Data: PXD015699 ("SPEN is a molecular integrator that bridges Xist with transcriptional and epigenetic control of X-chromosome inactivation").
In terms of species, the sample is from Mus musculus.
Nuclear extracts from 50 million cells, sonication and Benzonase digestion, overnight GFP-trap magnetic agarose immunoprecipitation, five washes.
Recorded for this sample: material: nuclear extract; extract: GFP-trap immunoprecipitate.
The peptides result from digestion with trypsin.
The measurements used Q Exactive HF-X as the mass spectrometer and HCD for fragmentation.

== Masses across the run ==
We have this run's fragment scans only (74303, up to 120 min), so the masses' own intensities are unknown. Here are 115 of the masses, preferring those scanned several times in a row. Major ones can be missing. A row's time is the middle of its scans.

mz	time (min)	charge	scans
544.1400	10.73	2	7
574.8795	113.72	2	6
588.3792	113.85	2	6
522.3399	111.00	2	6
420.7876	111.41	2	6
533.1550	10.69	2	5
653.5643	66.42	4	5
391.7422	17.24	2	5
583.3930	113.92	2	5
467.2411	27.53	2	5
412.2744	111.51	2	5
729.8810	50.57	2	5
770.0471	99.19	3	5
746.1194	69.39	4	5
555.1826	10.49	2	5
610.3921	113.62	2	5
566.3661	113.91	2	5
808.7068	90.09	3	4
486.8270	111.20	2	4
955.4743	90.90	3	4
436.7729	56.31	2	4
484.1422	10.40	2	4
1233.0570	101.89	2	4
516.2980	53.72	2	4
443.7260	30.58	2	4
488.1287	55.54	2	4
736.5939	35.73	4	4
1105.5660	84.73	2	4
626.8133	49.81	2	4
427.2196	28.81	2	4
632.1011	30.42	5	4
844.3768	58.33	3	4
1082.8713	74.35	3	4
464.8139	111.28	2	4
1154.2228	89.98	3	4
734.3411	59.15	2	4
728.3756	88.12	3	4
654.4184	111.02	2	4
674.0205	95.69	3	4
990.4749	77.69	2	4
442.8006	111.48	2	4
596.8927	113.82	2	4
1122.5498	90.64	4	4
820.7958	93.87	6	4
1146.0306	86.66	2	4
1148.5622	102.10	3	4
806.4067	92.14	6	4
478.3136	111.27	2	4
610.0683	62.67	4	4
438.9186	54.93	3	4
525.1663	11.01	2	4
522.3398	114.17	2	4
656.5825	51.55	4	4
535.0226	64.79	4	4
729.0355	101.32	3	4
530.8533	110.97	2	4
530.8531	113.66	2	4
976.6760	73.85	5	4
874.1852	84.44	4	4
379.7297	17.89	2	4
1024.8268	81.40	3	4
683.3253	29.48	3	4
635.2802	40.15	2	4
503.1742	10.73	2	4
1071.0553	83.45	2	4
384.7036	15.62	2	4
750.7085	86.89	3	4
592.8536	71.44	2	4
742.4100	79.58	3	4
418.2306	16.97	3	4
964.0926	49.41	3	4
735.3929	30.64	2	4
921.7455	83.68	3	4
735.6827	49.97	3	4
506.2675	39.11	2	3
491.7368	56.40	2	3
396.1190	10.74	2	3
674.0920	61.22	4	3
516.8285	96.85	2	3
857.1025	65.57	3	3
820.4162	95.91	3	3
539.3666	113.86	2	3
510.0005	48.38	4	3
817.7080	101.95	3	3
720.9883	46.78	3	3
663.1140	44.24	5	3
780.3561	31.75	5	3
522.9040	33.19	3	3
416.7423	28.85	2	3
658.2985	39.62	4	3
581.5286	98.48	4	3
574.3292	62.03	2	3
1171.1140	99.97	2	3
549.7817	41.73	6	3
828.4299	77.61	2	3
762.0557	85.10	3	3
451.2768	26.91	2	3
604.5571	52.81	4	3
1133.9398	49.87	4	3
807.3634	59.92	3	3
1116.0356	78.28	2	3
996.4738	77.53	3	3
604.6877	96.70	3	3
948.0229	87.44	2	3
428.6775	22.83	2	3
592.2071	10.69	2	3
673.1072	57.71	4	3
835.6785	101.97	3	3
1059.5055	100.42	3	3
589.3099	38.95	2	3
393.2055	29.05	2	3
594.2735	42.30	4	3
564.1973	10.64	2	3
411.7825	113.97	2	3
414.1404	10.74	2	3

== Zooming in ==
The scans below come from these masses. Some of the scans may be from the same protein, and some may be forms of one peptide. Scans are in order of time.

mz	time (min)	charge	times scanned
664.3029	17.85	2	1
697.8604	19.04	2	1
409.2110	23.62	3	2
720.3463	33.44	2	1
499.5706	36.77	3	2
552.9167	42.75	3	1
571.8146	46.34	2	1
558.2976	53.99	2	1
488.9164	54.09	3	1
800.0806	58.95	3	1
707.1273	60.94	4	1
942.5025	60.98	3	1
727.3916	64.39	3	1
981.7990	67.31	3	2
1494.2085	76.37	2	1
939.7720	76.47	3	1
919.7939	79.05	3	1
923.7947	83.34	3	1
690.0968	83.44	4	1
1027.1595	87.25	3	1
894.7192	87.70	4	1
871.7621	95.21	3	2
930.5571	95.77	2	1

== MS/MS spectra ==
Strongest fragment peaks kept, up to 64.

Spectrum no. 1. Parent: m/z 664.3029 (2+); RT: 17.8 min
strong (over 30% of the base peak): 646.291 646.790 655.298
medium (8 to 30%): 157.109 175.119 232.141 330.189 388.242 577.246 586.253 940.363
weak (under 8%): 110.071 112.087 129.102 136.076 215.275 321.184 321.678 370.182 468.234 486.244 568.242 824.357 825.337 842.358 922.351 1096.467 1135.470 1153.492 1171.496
Likeliest peptide: (ac)-SSYSSDRDRGR
Confidence in the match: confident, 99%
Close rivals: none close
Ion assignments:
- 175.119: y1 +R
- 232.141: y2 +G
- 388.242: y3 +R
- 330.189: y5²⁺ +RD
- 825.337: b7
- 940.363: b8 +D
- 1096.467: b9 +R
- 1153.492: b10 +G
- 577.246: b10²⁺
- 157.109: y1-H2O
- 486.244: y4-NH3
- 321.184: y5-H2O²⁺
- 321.678: y5-NH3²⁺
- 922.351: b8-H2O
- 1135.470: b10-H2O
- 568.242: b10-H2O²⁺
- 655.298: precursor-H2O²⁺
- 112.087: imm(R-NH3)
- 136.076: imm(Y)

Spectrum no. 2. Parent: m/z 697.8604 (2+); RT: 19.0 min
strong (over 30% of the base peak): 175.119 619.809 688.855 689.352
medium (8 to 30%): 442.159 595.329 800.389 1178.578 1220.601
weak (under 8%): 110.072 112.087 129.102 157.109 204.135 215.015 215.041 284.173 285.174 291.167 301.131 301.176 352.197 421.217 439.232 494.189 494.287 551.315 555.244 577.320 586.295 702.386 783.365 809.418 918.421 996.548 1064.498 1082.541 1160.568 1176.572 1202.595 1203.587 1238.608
Likeliest peptide: RTAQEVDTYRR
Confidence in the match: confident, 99%
Close rivals: none close
Ion assignments:
- 175.119: y1 +R
- 494.287: y3 +YR
- 595.329: y4 +T
- 809.418: y6 +VD
- 1238.608: y10
- 619.809: y10²⁺
- 586.295: b5
- 800.389: b7 +VD
- 1064.498: b9 +TY
- 1220.601: b10 +R
- 157.109: y1-H2O
- 577.320: y4-H2O
- 783.365: b7-NH3
- 1202.595: b10-H2O
- 1203.587: b10-NH3
- 688.855: precursor-H2O²⁺
- 689.352: precursor-NH3²⁺
- 421.217: internal TYR
- 112.087: imm(R-NH3)

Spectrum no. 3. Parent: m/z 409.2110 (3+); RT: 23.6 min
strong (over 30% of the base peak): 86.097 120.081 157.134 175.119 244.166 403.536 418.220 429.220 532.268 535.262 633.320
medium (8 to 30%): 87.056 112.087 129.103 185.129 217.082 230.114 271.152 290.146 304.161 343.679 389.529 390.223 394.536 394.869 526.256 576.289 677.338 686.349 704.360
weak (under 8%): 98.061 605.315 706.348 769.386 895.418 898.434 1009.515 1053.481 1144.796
Likeliest peptide: RGGFNTFRDR
Confidence in the match: confident, 99%
Close rivals: none close
Ion assignments:
- 175.119: y1 +R
- 290.146: y2 +D
- 535.262: y9²⁺
- 271.152: b3 +RGG
- 418.220: b4 +F
- 532.268: b5 +N
- 526.256: b9²⁺
- 429.220: y3-NH3
- 576.289: y4-NH3
- 677.338: y5-NH3
- 390.223: a4
- 403.536: precursor-NH3³⁺
- 87.056: imm(N)
- 112.087: imm(R-NH3)
- 120.081: imm(F)

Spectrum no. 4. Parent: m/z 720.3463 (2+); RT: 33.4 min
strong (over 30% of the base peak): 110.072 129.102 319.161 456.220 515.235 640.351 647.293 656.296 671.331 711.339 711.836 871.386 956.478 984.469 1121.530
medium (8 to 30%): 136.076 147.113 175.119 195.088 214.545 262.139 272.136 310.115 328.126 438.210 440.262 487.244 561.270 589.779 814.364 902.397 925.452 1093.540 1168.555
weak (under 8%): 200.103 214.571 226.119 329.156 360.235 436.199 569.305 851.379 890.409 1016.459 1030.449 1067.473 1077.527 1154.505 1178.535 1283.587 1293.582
Likeliest peptide: RDGWPAMGIHGDK
Confidence in the match: confident, 99%
Close rivals: none close
Ion assignments:
- 147.113: y1 +K
- 262.139: y2 +D
- 319.161: y3 +G
- 456.220: y4 +H
- 569.305: y5 +I
- 925.452: y9
- 1168.555: y11 +GW
- 1283.587: y12 +D
- 272.136: b2 +RD
- 329.156: b3 +G
- 515.235: b4 +W
- 814.364: b7 +PAM
- 871.386: b8 +G
- 436.199: b8²⁺
- 984.469: b9 +I
- 1121.530: b10 +H
- 561.270: b10²⁺
- 589.779: b11²⁺ +G
- 1293.582: b12 +D
- 647.293: b12²⁺
- 129.102: y1-H2O
- 438.210: y4-H2O
- 487.244: a4
- 956.478: a9
- 1093.540: a10
- 711.339: precursor-H2O²⁺
- 711.836: precursor-NH3²⁺
- 195.088: internal HG
- 310.115: internal HGD
- 110.072: imm(H)

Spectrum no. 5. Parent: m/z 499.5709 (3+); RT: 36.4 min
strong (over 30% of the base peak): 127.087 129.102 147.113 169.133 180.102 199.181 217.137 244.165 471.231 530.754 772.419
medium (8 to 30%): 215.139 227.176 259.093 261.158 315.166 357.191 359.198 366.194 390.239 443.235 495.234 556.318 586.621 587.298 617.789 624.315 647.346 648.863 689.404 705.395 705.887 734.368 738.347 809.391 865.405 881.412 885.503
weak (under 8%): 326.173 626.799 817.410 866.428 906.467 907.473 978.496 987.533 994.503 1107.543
Likeliest peptide: LM(ox)EEIMSEKENK
Confidence in the match: leaning, 70%
Close rivals: LMEEIM(ox)SEKENK, doubtful, 20%
Localization is not certain.
Ion assignments for the first candidate:
- 147.113: y1 +K
- 261.158: y2 +N
- 647.346: y5 +EKE
- 734.368: y6 +S
- 865.405: y7 +M
- 978.496: y8 +I
- 1107.543: y9 +E
- 129.102: y1-H2O
- 315.166: y5-H2O²⁺
- 326.173: b3-CH4SO
Probable co-eluting peptide: ARENIPTDRHIWITAAK, 4+, precursor 498.77. Ions: b3 357.191, y4 390.239, b4 471.231, y6 689.404

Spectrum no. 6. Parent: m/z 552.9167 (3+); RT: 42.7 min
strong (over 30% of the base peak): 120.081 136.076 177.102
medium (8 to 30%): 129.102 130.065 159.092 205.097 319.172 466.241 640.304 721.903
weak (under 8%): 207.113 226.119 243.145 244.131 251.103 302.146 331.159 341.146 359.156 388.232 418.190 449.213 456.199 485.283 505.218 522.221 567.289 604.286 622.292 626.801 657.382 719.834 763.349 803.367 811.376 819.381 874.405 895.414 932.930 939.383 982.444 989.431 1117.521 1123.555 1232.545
Likeliest peptide: MSGEEAEIRFCEQK
Confidence in the match: fairly confident, 90%
Close rivals: none close
Ion assignments:
- 1123.555: y9
- 626.801: y10²⁺ +E
- 719.834: y12²⁺ +GE
- 763.349: y13²⁺ +S
- 129.102: y1-H2O
- 120.081: imm(F)

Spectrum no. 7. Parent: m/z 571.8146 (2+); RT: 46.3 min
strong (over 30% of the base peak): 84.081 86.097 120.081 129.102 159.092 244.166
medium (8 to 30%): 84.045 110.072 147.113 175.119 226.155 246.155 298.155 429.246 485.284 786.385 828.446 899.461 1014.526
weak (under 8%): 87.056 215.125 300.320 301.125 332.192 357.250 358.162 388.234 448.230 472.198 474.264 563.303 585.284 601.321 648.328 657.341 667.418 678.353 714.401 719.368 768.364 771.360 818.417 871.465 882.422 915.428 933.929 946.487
Likeliest peptide: KWNLDELPK
Confidence in the match: confident, 99%
Close rivals: none close
Ion assignments:
- 147.113: y1 +K
- 244.166: y2 +P
- 357.250: y3 +L
- 601.321: y5 +DE
- 714.401: y6 +L
- 828.446: y7 +N
- 1014.526: y8 +W
- 657.341: b5
- 786.385: b6 +E
- 899.461: b7 +L
- 129.102: y1-H2O
- 226.155: y2-H2O
- 298.155: b2-NH3
- 768.364: b6-H2O
- 871.465: a7
- 563.303: precursor-NH3²⁺
- 358.162: internal LDE
- 84.045: imm(E-H2O)
- 84.081: imm(K-NH3)
- 86.097: imm(L/I)
- 87.056: imm(N)
- 159.092: imm(W)

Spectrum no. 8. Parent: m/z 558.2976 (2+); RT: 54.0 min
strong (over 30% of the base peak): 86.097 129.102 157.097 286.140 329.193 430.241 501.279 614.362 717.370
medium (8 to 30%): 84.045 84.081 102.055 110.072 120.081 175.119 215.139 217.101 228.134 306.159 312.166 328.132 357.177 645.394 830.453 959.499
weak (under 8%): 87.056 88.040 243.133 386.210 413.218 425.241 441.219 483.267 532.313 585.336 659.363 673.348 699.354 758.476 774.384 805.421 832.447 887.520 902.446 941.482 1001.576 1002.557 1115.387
Likeliest peptide: GVEICIATPGR
Confidence in the match: confident, 99%
Close rivals: none close
Ion assignments:
- 175.119: y1 +R
- 329.193: y3 +PG
- 430.241: y4 +T
- 501.279: y5 +A
- 614.362: y6 +I
- 717.370: y7 +C
- 830.453: y8 +I
- 959.499: y9 +E
- 157.097: b2 +GV
- 286.140: b3 +E
- 941.482: b10
- 312.166: y3-NH3
- 413.218: y4-NH3
- 483.267: y5-H2O
- 699.354: y7-H2O
- 129.102: a2
- 215.139: internal EI-CO
- 217.101: internal IC
- 243.133: internal EI
- 84.045: imm(E-H2O)
- 86.097: imm(L/I)
- 102.055: imm(E)
Probable co-eluting peptide: INEILSNALK, 2+, precursor 557.83. Ions: b2 228.134, b3 357.177, y5 532.313, y6 645.394, y7 758.476, y8 887.520

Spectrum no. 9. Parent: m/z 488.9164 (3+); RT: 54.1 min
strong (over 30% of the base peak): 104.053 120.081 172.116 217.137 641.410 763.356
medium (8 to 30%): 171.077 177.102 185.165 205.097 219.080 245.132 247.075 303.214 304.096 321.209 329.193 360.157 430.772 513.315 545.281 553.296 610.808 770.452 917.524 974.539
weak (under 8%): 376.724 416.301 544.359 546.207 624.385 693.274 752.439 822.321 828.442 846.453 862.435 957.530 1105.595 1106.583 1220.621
Likeliest peptide: MLDMGFEPQIRK
Confidence in the match: confident, 99%
Close rivals: none close
Ion assignments:
- 303.214: y2 +RK
- 416.301: y3 +I
- 544.359: y4 +Q
- 641.410: y5 +P
- 321.209: y5²⁺
- 770.452: y6 +E
- 917.524: y7 +F
- 974.539: y8 +G
- 1105.595: y9 +M
- 553.296: y9²⁺
- 1220.621: y10 +D
- 610.808: y10²⁺
- 245.132: b2 +ML
- 360.157: b3 +D
- 624.385: y5-NH3
- 752.439: y6-H2O
- 376.724: y6-H2O²⁺
- 957.530: y8-NH3
- 217.137: a2
- 177.102: internal GF-CO
- 205.097: internal GF
- 219.080: internal DM-CO
- 247.075: internal DM
- 304.096: internal DMG
- 104.053: imm(M)
- 120.081: imm(F)

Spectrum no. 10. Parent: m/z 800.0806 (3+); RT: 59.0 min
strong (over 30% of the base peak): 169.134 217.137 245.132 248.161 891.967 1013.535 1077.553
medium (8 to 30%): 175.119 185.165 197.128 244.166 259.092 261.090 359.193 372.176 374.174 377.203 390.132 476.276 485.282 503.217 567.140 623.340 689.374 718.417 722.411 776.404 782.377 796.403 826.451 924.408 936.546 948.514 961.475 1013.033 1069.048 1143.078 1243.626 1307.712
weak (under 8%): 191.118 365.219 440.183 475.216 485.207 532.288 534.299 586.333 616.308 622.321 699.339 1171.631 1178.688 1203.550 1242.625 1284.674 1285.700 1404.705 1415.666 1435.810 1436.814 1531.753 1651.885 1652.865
Likeliest peptide: LMEEIMSEKENKTIVFVETK
Confidence in the match: confident, 99%
Close rivals: none close
Ion assignments:
- 248.161: y2 +TK
- 377.203: y3 +E
- 476.276: y4 +V
- 623.340: y5 +F
- 722.411: y6 +V
- 936.546: y8 +TI
- 1178.688: y10 +NK
- 1307.712: y11 +E
- 1435.810: y12 +K
- 718.417: y12²⁺
- 1651.885: y14 +SE
- 826.451: y14²⁺
- 891.967: y15²⁺ +M
- 948.514: y16²⁺ +I
- 1013.033: y17²⁺ +E
- 1077.553: y18²⁺ +E
- 1143.078: y19²⁺ +M
- 245.132: b2 +LM
- 374.174: b3 +E
- 503.217: b4 +E
- 616.308: b5 +I
- 782.377: b13²⁺
- 359.193: y3-H2O
- 1069.048: y18-NH3²⁺
- 485.207: b4-H2O
- 217.137: a2
- 259.092: internal EE
- 261.090: internal ME
- 372.176: internal EEI
- 390.132: internal MEE
- 1013.535: y17²⁺+i
- 1436.814: y12+i

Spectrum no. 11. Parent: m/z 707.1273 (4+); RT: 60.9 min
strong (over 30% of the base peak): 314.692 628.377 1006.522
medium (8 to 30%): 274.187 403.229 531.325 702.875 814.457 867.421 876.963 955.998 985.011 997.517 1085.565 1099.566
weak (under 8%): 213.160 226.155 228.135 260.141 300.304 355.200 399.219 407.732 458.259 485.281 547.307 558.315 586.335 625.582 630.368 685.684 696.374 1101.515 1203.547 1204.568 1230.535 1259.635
Likeliest peptide: IVDQIRPDRQTLMWSATWPKEVR
Confidence in the match: fairly confident, 90%
Close rivals: none close
Ion assignments:
- 274.187: y2 +VR
- 403.229: y3 +E
- 531.325: y4 +K
- 628.377: y5 +P
- 314.692: y5²⁺
- 814.457: y6 +W
- 407.732: y6²⁺
- 458.259: y7²⁺ +T
- 213.160: b2 +IV
- 547.307: b9²⁺
- 876.963: b14²⁺
- 955.998: b16²⁺ +SA
- 1006.522: b17²⁺ +T
- 1099.566: b18²⁺ +W
- 399.219: y6-NH3²⁺
- 997.517: b17-H2O²⁺
- 702.875: precursor-NH3⁴⁺
- 226.155: internal PK
- 355.200: internal PKE

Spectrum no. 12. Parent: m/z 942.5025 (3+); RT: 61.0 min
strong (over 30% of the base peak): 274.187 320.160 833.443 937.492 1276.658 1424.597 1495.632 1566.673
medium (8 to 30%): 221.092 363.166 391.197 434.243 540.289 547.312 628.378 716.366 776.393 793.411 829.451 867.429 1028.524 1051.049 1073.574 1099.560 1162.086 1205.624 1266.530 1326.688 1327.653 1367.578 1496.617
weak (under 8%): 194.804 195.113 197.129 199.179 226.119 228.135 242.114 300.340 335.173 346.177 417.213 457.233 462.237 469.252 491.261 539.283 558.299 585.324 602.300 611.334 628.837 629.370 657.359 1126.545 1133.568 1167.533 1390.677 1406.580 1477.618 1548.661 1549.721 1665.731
Same neutral mass as scan 11, at another charge and at about the same time. Shared peaks include that scan's b9²⁺, b18²⁺, y2 and y5.
Likeliest peptide: IVDQIRPDRQTLMWSATWPKEVR
Confidence in the match: fairly confident, 90%
Close rivals: none close
Ion assignments:
- 274.187: y2 +VR
- 628.378: y5 +PKE
- 1073.574: y9
- 1390.677: y11 +MW
- 1051.049: y17²⁺
- 833.443: y20³⁺ +QIR
- 937.492: b8
- 469.252: b8²⁺
- 547.312: b9²⁺ +R
- 611.334: b10²⁺ +Q
- 1099.560: b18²⁺
- 1276.658: b21²⁺ +PKE
- 346.177: internal TLM

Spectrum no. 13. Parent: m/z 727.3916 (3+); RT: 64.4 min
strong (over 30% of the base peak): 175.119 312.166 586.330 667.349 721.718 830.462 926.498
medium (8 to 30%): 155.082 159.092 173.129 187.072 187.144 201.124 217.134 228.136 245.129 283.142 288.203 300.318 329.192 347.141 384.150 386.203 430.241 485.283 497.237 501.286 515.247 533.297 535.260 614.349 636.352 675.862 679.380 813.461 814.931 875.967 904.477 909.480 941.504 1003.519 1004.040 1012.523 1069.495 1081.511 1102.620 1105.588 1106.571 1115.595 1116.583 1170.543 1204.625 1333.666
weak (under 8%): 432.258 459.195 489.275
Against scan 8, the neutral mass is about 1064.57 Da heavier. Shared peaks include that scan's y1, y3, y4, y5 and y8.
Likeliest peptide: GPQIRDLERGVEICIATPGR
Confidence in the match: confident, 99%
Close rivals: none close
Ion assignments:
- 175.119: y1 +R
- 329.192: y3 +PG
- 430.241: y4 +T
- 501.286: y5 +A
- 830.462: y8 +ICI
- 1115.595: y11 +GVE
- 636.352: y12²⁺ +R
- 814.931: y15²⁺ +DLE
- 155.082: b2 +GP
- 283.142: b3 +Q
- 667.349: b6 +IRD
- 909.480: b8 +LE
- 533.297: b9²⁺ +R
- 675.862: b12²⁺ +GVE
- 875.967: b16²⁺
- 926.498: b17²⁺ +T
- 1003.519: b19²⁺ +PG
- 312.166: y3-NH3
- 941.504: y9-H2O
- 1105.588: b10-NH3
- 1204.625: b11-NH3
- 1333.666: b12-NH3
- 721.718: precursor-NH3³⁺

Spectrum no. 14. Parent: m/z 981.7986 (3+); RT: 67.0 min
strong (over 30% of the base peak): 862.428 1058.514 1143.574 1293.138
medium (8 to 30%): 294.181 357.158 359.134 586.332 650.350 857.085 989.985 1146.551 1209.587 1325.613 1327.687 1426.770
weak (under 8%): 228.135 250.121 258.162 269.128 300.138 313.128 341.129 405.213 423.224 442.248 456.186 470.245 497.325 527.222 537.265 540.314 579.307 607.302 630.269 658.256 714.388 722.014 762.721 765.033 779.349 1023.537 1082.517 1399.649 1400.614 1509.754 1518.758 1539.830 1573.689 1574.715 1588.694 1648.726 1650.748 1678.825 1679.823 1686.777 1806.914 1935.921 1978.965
Likeliest peptide: DGWPAMGIHGDKSQQERDWVLNEFK
Confidence in the match: confident, 99%
Close rivals: none close
Ion assignments:
- 294.181: y2 +FK
- 423.224: y3 +E
- 537.265: y4 +N
- 650.350: y5 +L
- 1678.825: y13
- 1806.914: y14 +K
- 1978.965: y16 +GD
- 989.985: y16²⁺
- 1058.514: y17²⁺ +H
- 1143.574: y19²⁺ +GI
- 1293.138: y22²⁺ +PAM
- 862.428: y22³⁺
- 359.134: b3 +DGW
- 456.186: b4 +P
- 527.222: b5 +A
- 658.256: b6 +M
- 1325.613: b23²⁺
- 405.213: y3-H2O
- 341.129: b3-H2O
- 630.269: a6
- 228.135: internal LN
- 300.138: internal PAM
- 357.158: internal PAMG
- 470.245: internal PAMGI
- 607.302: internal PAMGIH
- 1679.823: y13+i

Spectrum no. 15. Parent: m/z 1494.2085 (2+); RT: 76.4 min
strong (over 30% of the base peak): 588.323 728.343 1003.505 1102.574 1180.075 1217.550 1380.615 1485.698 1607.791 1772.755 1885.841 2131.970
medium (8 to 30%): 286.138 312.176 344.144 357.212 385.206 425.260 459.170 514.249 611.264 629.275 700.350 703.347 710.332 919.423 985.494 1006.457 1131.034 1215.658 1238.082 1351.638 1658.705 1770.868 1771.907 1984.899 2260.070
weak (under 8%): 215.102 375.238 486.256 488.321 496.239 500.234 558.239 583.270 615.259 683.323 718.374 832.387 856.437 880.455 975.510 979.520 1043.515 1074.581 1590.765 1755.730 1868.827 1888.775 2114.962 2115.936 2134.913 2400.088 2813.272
Likeliest peptide: GLDVEDVKFVINYDYPNSSEDYIHR
Confidence in the match: confident, 99%
Close rivals: none close
Ion assignments:
- 312.176: y2 +HR
- 425.260: y3 +I
- 588.323: y4 +Y
- 703.347: y5 +D
- 832.387: y6 +E
- 919.423: y7 +S
- 1006.457: y8 +S
- 1217.550: y10 +PN
- 1380.615: y11 +Y
- 1658.705: y13 +YD
- 1772.755: y14 +N
- 1885.841: y15 +I
- 1984.899: y16 +V
- 2131.970: y17 +F
- 2260.070: y18 +K
- 1180.075: y19²⁺ +V
- 1351.638: y22²⁺ +VED
- 286.138: b3 +GLD
- 385.206: b4 +V
- 514.249: b5 +E
- 629.275: b6 +D
- 728.343: b7 +V
- 856.437: b8 +K
- 1003.505: b9 +F
- 1102.574: b10 +V
- 1215.658: b11 +I
- 1607.791: b14 +NYD
- 2400.088: b21
- 2813.272: b24 +YIH
- 1755.730: y14-NH3
- 496.239: b5-H2O
- 611.264: b6-H2O
- 710.332: b7-H2O
- 985.494: b9-H2O
- 1590.765: b14-NH3
- 357.212: a4
- 486.256: a5
- 700.350: a7
- 975.510: a9
- 1074.581: a10
- 1485.698: precursor-NH3²⁺
- 215.102: internal DV
- 344.144: internal DVE
- 375.238: internal VKF
- 459.170: internal DVED
- 488.321: internal KFVI

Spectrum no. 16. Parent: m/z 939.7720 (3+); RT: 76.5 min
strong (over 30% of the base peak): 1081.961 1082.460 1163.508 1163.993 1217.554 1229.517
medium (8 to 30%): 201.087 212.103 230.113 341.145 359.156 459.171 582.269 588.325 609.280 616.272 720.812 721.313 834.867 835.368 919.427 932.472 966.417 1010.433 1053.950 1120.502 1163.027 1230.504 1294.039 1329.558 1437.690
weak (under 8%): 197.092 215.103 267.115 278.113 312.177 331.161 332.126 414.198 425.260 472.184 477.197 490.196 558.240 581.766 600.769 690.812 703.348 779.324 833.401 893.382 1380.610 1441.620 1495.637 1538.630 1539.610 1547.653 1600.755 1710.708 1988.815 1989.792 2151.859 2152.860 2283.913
Compared with scan 15, this peptide measures about 170.11 Da lighter. The peaks in common include that scan's y2, y3, y4, y5, y7, y10 and y11. Shifted by that mass: scan 15's b4 to 215.103 (b2 here), b6 to 459.171 (b4 here), b7 to 558.240 (b5 here), b9 to 833.401 (b7 here), b10 to 932.472 (b8 here).
Likeliest peptide: DVEDVKFVINYDYPNSSEDYIHR
Confidence in the match: confident, 99%
Close rivals: none close
Ion assignments:
- 312.177: y2 +HR
- 425.260: y3 +I
- 588.325: y4 +Y
- 703.348: y5 +D
- 919.427: y7 +SE
- 1120.502: y9 +NS
- 1217.554: y10 +P
- 609.280: y10²⁺
- 1380.610: y11 +Y
- 690.812: y11²⁺
- 1495.637: y12 +D
- 215.103: b2 +DV
- 459.171: b4 +ED
- 558.240: b5 +V
- 833.401: b7 +KF
- 932.472: b8 +V
- 1437.690: b12
- 1600.755: b13 +Y
- 600.769: y10-NH3²⁺
- 197.092: b2-H2O
- 490.196: internal DYPN

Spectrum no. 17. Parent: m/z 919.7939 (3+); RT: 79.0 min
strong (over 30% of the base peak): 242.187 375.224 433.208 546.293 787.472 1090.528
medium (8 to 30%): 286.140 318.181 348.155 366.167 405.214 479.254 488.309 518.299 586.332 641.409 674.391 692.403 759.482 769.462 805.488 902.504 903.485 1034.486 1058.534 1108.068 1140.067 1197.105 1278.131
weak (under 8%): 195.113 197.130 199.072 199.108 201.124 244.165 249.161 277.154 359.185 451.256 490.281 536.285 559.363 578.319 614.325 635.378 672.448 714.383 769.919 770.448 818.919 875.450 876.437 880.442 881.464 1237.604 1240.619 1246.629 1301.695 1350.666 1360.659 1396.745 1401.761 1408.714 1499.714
Likeliest peptide: TTYLVLDEADRMLDM(ox)GFEPQIRK
Confidence in the match: leaning, 65%
Close rivals: TTYLVLDEADRM(ox)LDMGFEPQIRK, doubtful, 20%
Localization is not certain.
Ion assignments for the first candidate:
- 641.409: y5
- 770.448: y6 +E
- 818.919: y13²⁺
- 876.437: y14²⁺ +D
- 1090.528: y18²⁺
- 1140.067: y19²⁺ +V
- 1278.131: y21²⁺ +YL
- 366.167: b3 +TTY
- 479.254: b4 +L
- 578.319: b5 +V
- 1058.534: y18-CH4SO²⁺
- 1108.068: y19-CH4SO²⁺
- 348.155: b3-H2O
- 451.256: a4

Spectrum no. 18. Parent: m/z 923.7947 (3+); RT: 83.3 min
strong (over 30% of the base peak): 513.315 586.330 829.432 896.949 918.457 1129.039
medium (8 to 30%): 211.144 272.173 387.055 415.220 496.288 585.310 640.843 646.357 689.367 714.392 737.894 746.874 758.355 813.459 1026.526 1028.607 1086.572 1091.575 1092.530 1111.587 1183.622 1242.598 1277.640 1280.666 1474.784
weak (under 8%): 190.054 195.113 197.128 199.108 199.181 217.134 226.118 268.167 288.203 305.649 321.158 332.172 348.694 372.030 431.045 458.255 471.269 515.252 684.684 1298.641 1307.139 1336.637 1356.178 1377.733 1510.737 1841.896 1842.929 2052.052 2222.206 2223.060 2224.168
Likeliest peptide: RTTYLVLDEADRMLDMGFEPQIR
Confidence in the match: fairly confident, 90%
Close rivals: none close
Ion assignments:
- 288.203: y2 +IR
- 513.315: y4 +PQ
- 1336.637: y11
- 746.874: y12²⁺ +R
- 1307.139: y22²⁺
- 1091.575: b9
- 1277.640: b11 +AD
- 896.949: b15²⁺
- 1129.039: b19²⁺
- 496.288: y4-NH3
- 226.118: internal PQ
Probable co-eluting peptide: AVPIPPHPIYIPPSMMEHTLPPPPSGLPFNAQPR, 4+, precursor 924.74. Ions: b3 268.167, y2 272.173, y4 471.269, y5 585.310, y7 829.432, y10 1086.572, y11 1183.622, y13 1377.733, y14 1474.784

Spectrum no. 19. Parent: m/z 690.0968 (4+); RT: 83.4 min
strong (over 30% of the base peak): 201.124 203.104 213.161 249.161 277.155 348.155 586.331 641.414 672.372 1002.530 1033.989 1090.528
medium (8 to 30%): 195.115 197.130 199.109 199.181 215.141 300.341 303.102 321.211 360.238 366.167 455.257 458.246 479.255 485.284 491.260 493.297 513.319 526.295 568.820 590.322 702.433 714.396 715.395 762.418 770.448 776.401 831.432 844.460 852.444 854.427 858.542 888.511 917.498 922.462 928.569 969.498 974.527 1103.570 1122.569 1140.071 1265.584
Against scan 9, this peptide measures about 1292.63 Da heavier. The peaks in common include scan 9's y5, y5²⁺, y6 and y8.
Likeliest peptide: TTYLVLDEADRMLDM(ox)GFEPQIRK
Confidence in the match: leaning, 70%
Close rivals: TTYLVLDEADRM(ox)LDMGFEPQIRK, doubtful, 20%
Localization is not certain.
Ion assignments for the first candidate:
- 641.414: y5
- 321.211: y5²⁺
- 770.448: y6 +E
- 974.527: y8 +GF
- 1033.989: y17²⁺
- 1090.528: y18²⁺ +L
- 1140.071: y19²⁺ +V
- 203.104: b2 +TT
- 366.167: b3 +Y
- 479.255: b4 +L
- 1103.570: y9-H2O
- 348.155: b3-H2O

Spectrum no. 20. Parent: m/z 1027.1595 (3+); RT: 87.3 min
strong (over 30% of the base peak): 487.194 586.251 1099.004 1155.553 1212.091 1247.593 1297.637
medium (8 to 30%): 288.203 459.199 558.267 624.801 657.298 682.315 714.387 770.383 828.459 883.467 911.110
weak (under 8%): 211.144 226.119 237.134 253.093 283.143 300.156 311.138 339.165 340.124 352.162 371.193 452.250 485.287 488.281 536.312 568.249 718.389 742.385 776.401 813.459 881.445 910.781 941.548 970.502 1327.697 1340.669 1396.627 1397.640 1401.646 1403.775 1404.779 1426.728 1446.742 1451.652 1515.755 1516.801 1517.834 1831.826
Likeliest peptide: FSDHVALLSVFQAWDDARMSGEEAEIR
Confidence in the match: fairly confident, 90%
Close rivals: none close
Ion assignments:
- 288.203: y2 +IR
- 488.281: y4 +AE
- 624.801: y11²⁺
- 682.315: y12²⁺ +D
- 1099.004: y19²⁺
- 1155.553: y20²⁺ +L
- 1212.091: y21²⁺ +L
- 1247.593: y22²⁺ +A
- 910.781: y24³⁺ +HV
- 487.194: b4
- 586.251: b5 +V
- 657.298: b6 +A
- 770.383: b7 +L
- 883.467: b8 +L
- 970.502: b9 +S
- 1396.627: b25²⁺
- 300.156: y5-H2O²⁺
- 568.249: b5-H2O
- 459.199: a4
- 558.267: a5
- 742.385: a7
- 237.134: internal HV
- 253.093: internal DH
- 340.124: internal SDH
- 352.162: internal DHV
- 911.110: y24³⁺+i

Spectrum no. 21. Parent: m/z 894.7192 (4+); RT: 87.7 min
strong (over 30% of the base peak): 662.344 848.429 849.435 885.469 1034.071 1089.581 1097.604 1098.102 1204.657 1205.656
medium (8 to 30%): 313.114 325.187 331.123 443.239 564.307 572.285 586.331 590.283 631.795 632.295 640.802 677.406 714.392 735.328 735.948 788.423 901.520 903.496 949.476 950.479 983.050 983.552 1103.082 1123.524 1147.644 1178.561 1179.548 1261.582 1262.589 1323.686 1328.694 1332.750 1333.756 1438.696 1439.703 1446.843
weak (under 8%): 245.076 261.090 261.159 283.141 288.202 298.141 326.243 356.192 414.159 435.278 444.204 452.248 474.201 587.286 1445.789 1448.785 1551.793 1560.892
Likeliest peptide: AAM(ox)EALVVEVSKQPNIISQLDPVNEHMLNTIR
Confidence in the match: doubtful, 30%
Close rivals: AAMEALVVEVSKQPNIISQLDPVNEHM(ox)LNTIR, doubtful, 20%; AAMEALVVEVSKQP(ox)NIISQLDPVNEHMLNTIR, doubtful, 10%
Localization is not certain.
Ion assignments for the first candidate:
- 288.202: y2 +IR
- 1323.686: y11
- 662.344: y11²⁺
- 1438.696: y12 +D
- 1551.793: y13 +L
- 1439.703: y12+i
Probable co-eluting peptide: IASHYYITNDTVQTYNQLLKPTLSEIELFR, 4+, precursor 893.47. Ions: b5 572.285, b7 848.429, b8 949.476, y10 1204.657, y11 1332.750

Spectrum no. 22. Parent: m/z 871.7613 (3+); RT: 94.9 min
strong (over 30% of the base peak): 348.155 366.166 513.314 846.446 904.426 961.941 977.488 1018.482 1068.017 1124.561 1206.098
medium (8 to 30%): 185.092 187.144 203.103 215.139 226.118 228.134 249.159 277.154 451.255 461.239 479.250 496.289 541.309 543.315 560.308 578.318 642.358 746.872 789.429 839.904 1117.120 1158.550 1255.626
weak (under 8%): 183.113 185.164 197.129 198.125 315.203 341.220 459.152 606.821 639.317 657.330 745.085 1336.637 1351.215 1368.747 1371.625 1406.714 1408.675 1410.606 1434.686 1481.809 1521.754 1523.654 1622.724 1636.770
Against scan 18, the neutral mass is about 156.10 Da lighter. Shared peaks include that scan's y4, y11 and y12²⁺.
Likeliest peptide: TTYLVLDEADRMLDMGFEPQIR
Confidence in the match: confident, 99%
Close rivals: none close
Ion assignments:
- 513.314: y4
- 642.358: y5 +E
- 789.429: y6 +F
- 846.446: y7 +G
- 977.488: y8 +M
- 1336.637: y11 +MLD
- 746.872: y12²⁺ +R
- 839.904: y14²⁺ +AD
- 904.426: y15²⁺ +E
- 961.941: y16²⁺ +D
- 1018.482: y17²⁺ +L
- 1068.017: y18²⁺ +V
- 1124.561: y19²⁺ +L
- 1206.098: y20²⁺ +Y
- 203.103: b2 +TT
- 366.166: b3 +Y
- 479.250: b4 +L
- 578.318: b5 +V
- 639.317: b11²⁺
- 1408.675: b12 +M
- 1521.754: b13 +L
- 496.289: y4-NH3
- 185.092: b2-H2O
- 348.155: b3-H2O
- 461.239: b4-H2O
- 560.308: b5-H2O
- 451.255: a4
- 198.125: internal PQ-CO
- 226.118: internal PQ
- 249.159: internal YL-CO
- 277.154: internal YL

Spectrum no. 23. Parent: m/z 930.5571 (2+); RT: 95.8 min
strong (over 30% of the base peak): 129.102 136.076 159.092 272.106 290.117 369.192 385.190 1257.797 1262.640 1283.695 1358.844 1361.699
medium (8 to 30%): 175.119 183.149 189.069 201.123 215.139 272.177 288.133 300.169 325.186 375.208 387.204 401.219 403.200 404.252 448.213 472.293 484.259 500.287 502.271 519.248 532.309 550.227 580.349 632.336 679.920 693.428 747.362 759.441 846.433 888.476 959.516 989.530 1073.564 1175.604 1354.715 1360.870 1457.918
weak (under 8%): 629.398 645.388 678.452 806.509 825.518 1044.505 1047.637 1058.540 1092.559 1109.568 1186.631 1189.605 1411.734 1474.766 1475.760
Likeliest peptide: GMTLVTPLQLLLFASKK
Confidence in the match: confident, 99%
Close rivals: none close
Ion assignments:
- 580.349: y5
- 693.428: y6 +L
- 806.509: y7 +L
- 1047.637: y9 +QL
- 1257.797: y11 +PL
- 629.398: y11²⁺
- 1358.844: y12 +T
- 679.920: y12²⁺
- 1457.918: y13 +V
- 189.069: b2 +GM
- 290.117: b3 +T
- 403.200: b4 +L
- 502.271: b5 +V
- 129.102: y1-H2O
- 272.106: b3-H2O
- 385.190: b4-H2O
- 484.259: b5-H2O
- 375.208: a4
- 678.452: internal PLQLLL

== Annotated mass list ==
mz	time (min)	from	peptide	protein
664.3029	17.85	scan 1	(ac)-SSYSSDRDRGR	Ddx5
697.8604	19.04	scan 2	RTAQEVDTYRR	Ddx5
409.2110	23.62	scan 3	RGGFNTFRDR	Ddx5
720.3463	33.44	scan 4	RDGWPAMGIHGDK	Ddx5
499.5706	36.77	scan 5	LM(ox)EEIMSEKENK (site uncertain)	Ddx5
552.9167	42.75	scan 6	MSGEEAEIRFCEQK	Dhx9
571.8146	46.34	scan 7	KWNLDELPK	Ddx5
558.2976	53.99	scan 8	GVEICIATPGR	Ddx5 (or a close relative)
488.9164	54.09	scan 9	MLDMGFEPQIRK	Ddx5 (or a close relative)
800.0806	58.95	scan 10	LMEEIMSEKENKTIVFVETK	Ddx5
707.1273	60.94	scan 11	IVDQIRPDRQTLMWSATWPKEVR	Ddx5 (or a close relative)
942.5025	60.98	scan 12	IVDQIRPDRQTLMWSATWPKEVR	Ddx5 (or a close relative)
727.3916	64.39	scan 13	GPQIRDLERGVEICIATPGR	Ddx5 (or a close relative)
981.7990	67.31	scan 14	DGWPAMGIHGDKSQQERDWVLNEFK	Ddx5
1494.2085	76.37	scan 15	GLDVEDVKFVINYDYPNSSEDYIHR	Ddx5
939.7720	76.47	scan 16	DVEDVKFVINYDYPNSSEDYIHR	Ddx5
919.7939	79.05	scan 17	TTYLVLDEADRMLDM(ox)GFEPQIRK (site uncertain)	Ddx5
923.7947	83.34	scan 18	RTTYLVLDEADRMLDMGFEPQIR	Ddx5
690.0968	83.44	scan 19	TTYLVLDEADRMLDM(ox)GFEPQIRK (site uncertain)	Ddx5
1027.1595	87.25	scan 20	FSDHVALLSVFQAWDDARMSGEEAEIR	Dhx9
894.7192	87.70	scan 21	AAM(ox)EALVVEVSKQPNIISQLDPVNEHMLNTIR (only a guess)	Dhx9, if the peptide is right
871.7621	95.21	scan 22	TTYLVLDEADRMLDMGFEPQIR	Ddx5
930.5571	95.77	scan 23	GMTLVTPLQLLLFASKK	Dhx9

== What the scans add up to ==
- Scans 1, 2, 3, 4, 5, 7, 8, 9, 10, 11, 12, 13, 14, 15, 16, 17, 18, 19 and 22: 17 peptides of Probable ATP-dependent RNA helicase DDX5 (Ddx5, Q61656). These scans cover residues 2-12, 45-53, 68-78, 208-227, 241-287, 332-351, 363-388, 404-428 and 502-511 of its 614 residues. 4 of the peptides could also come from a close relative.
- Scans 6, 20 and 23: 3 peptides of ATP-dependent RNA helicase A (Dhx9, O70133). These scans cover residues 914-945 and 1060-1076 of its 1380 residues. Scan 21 may belong here too.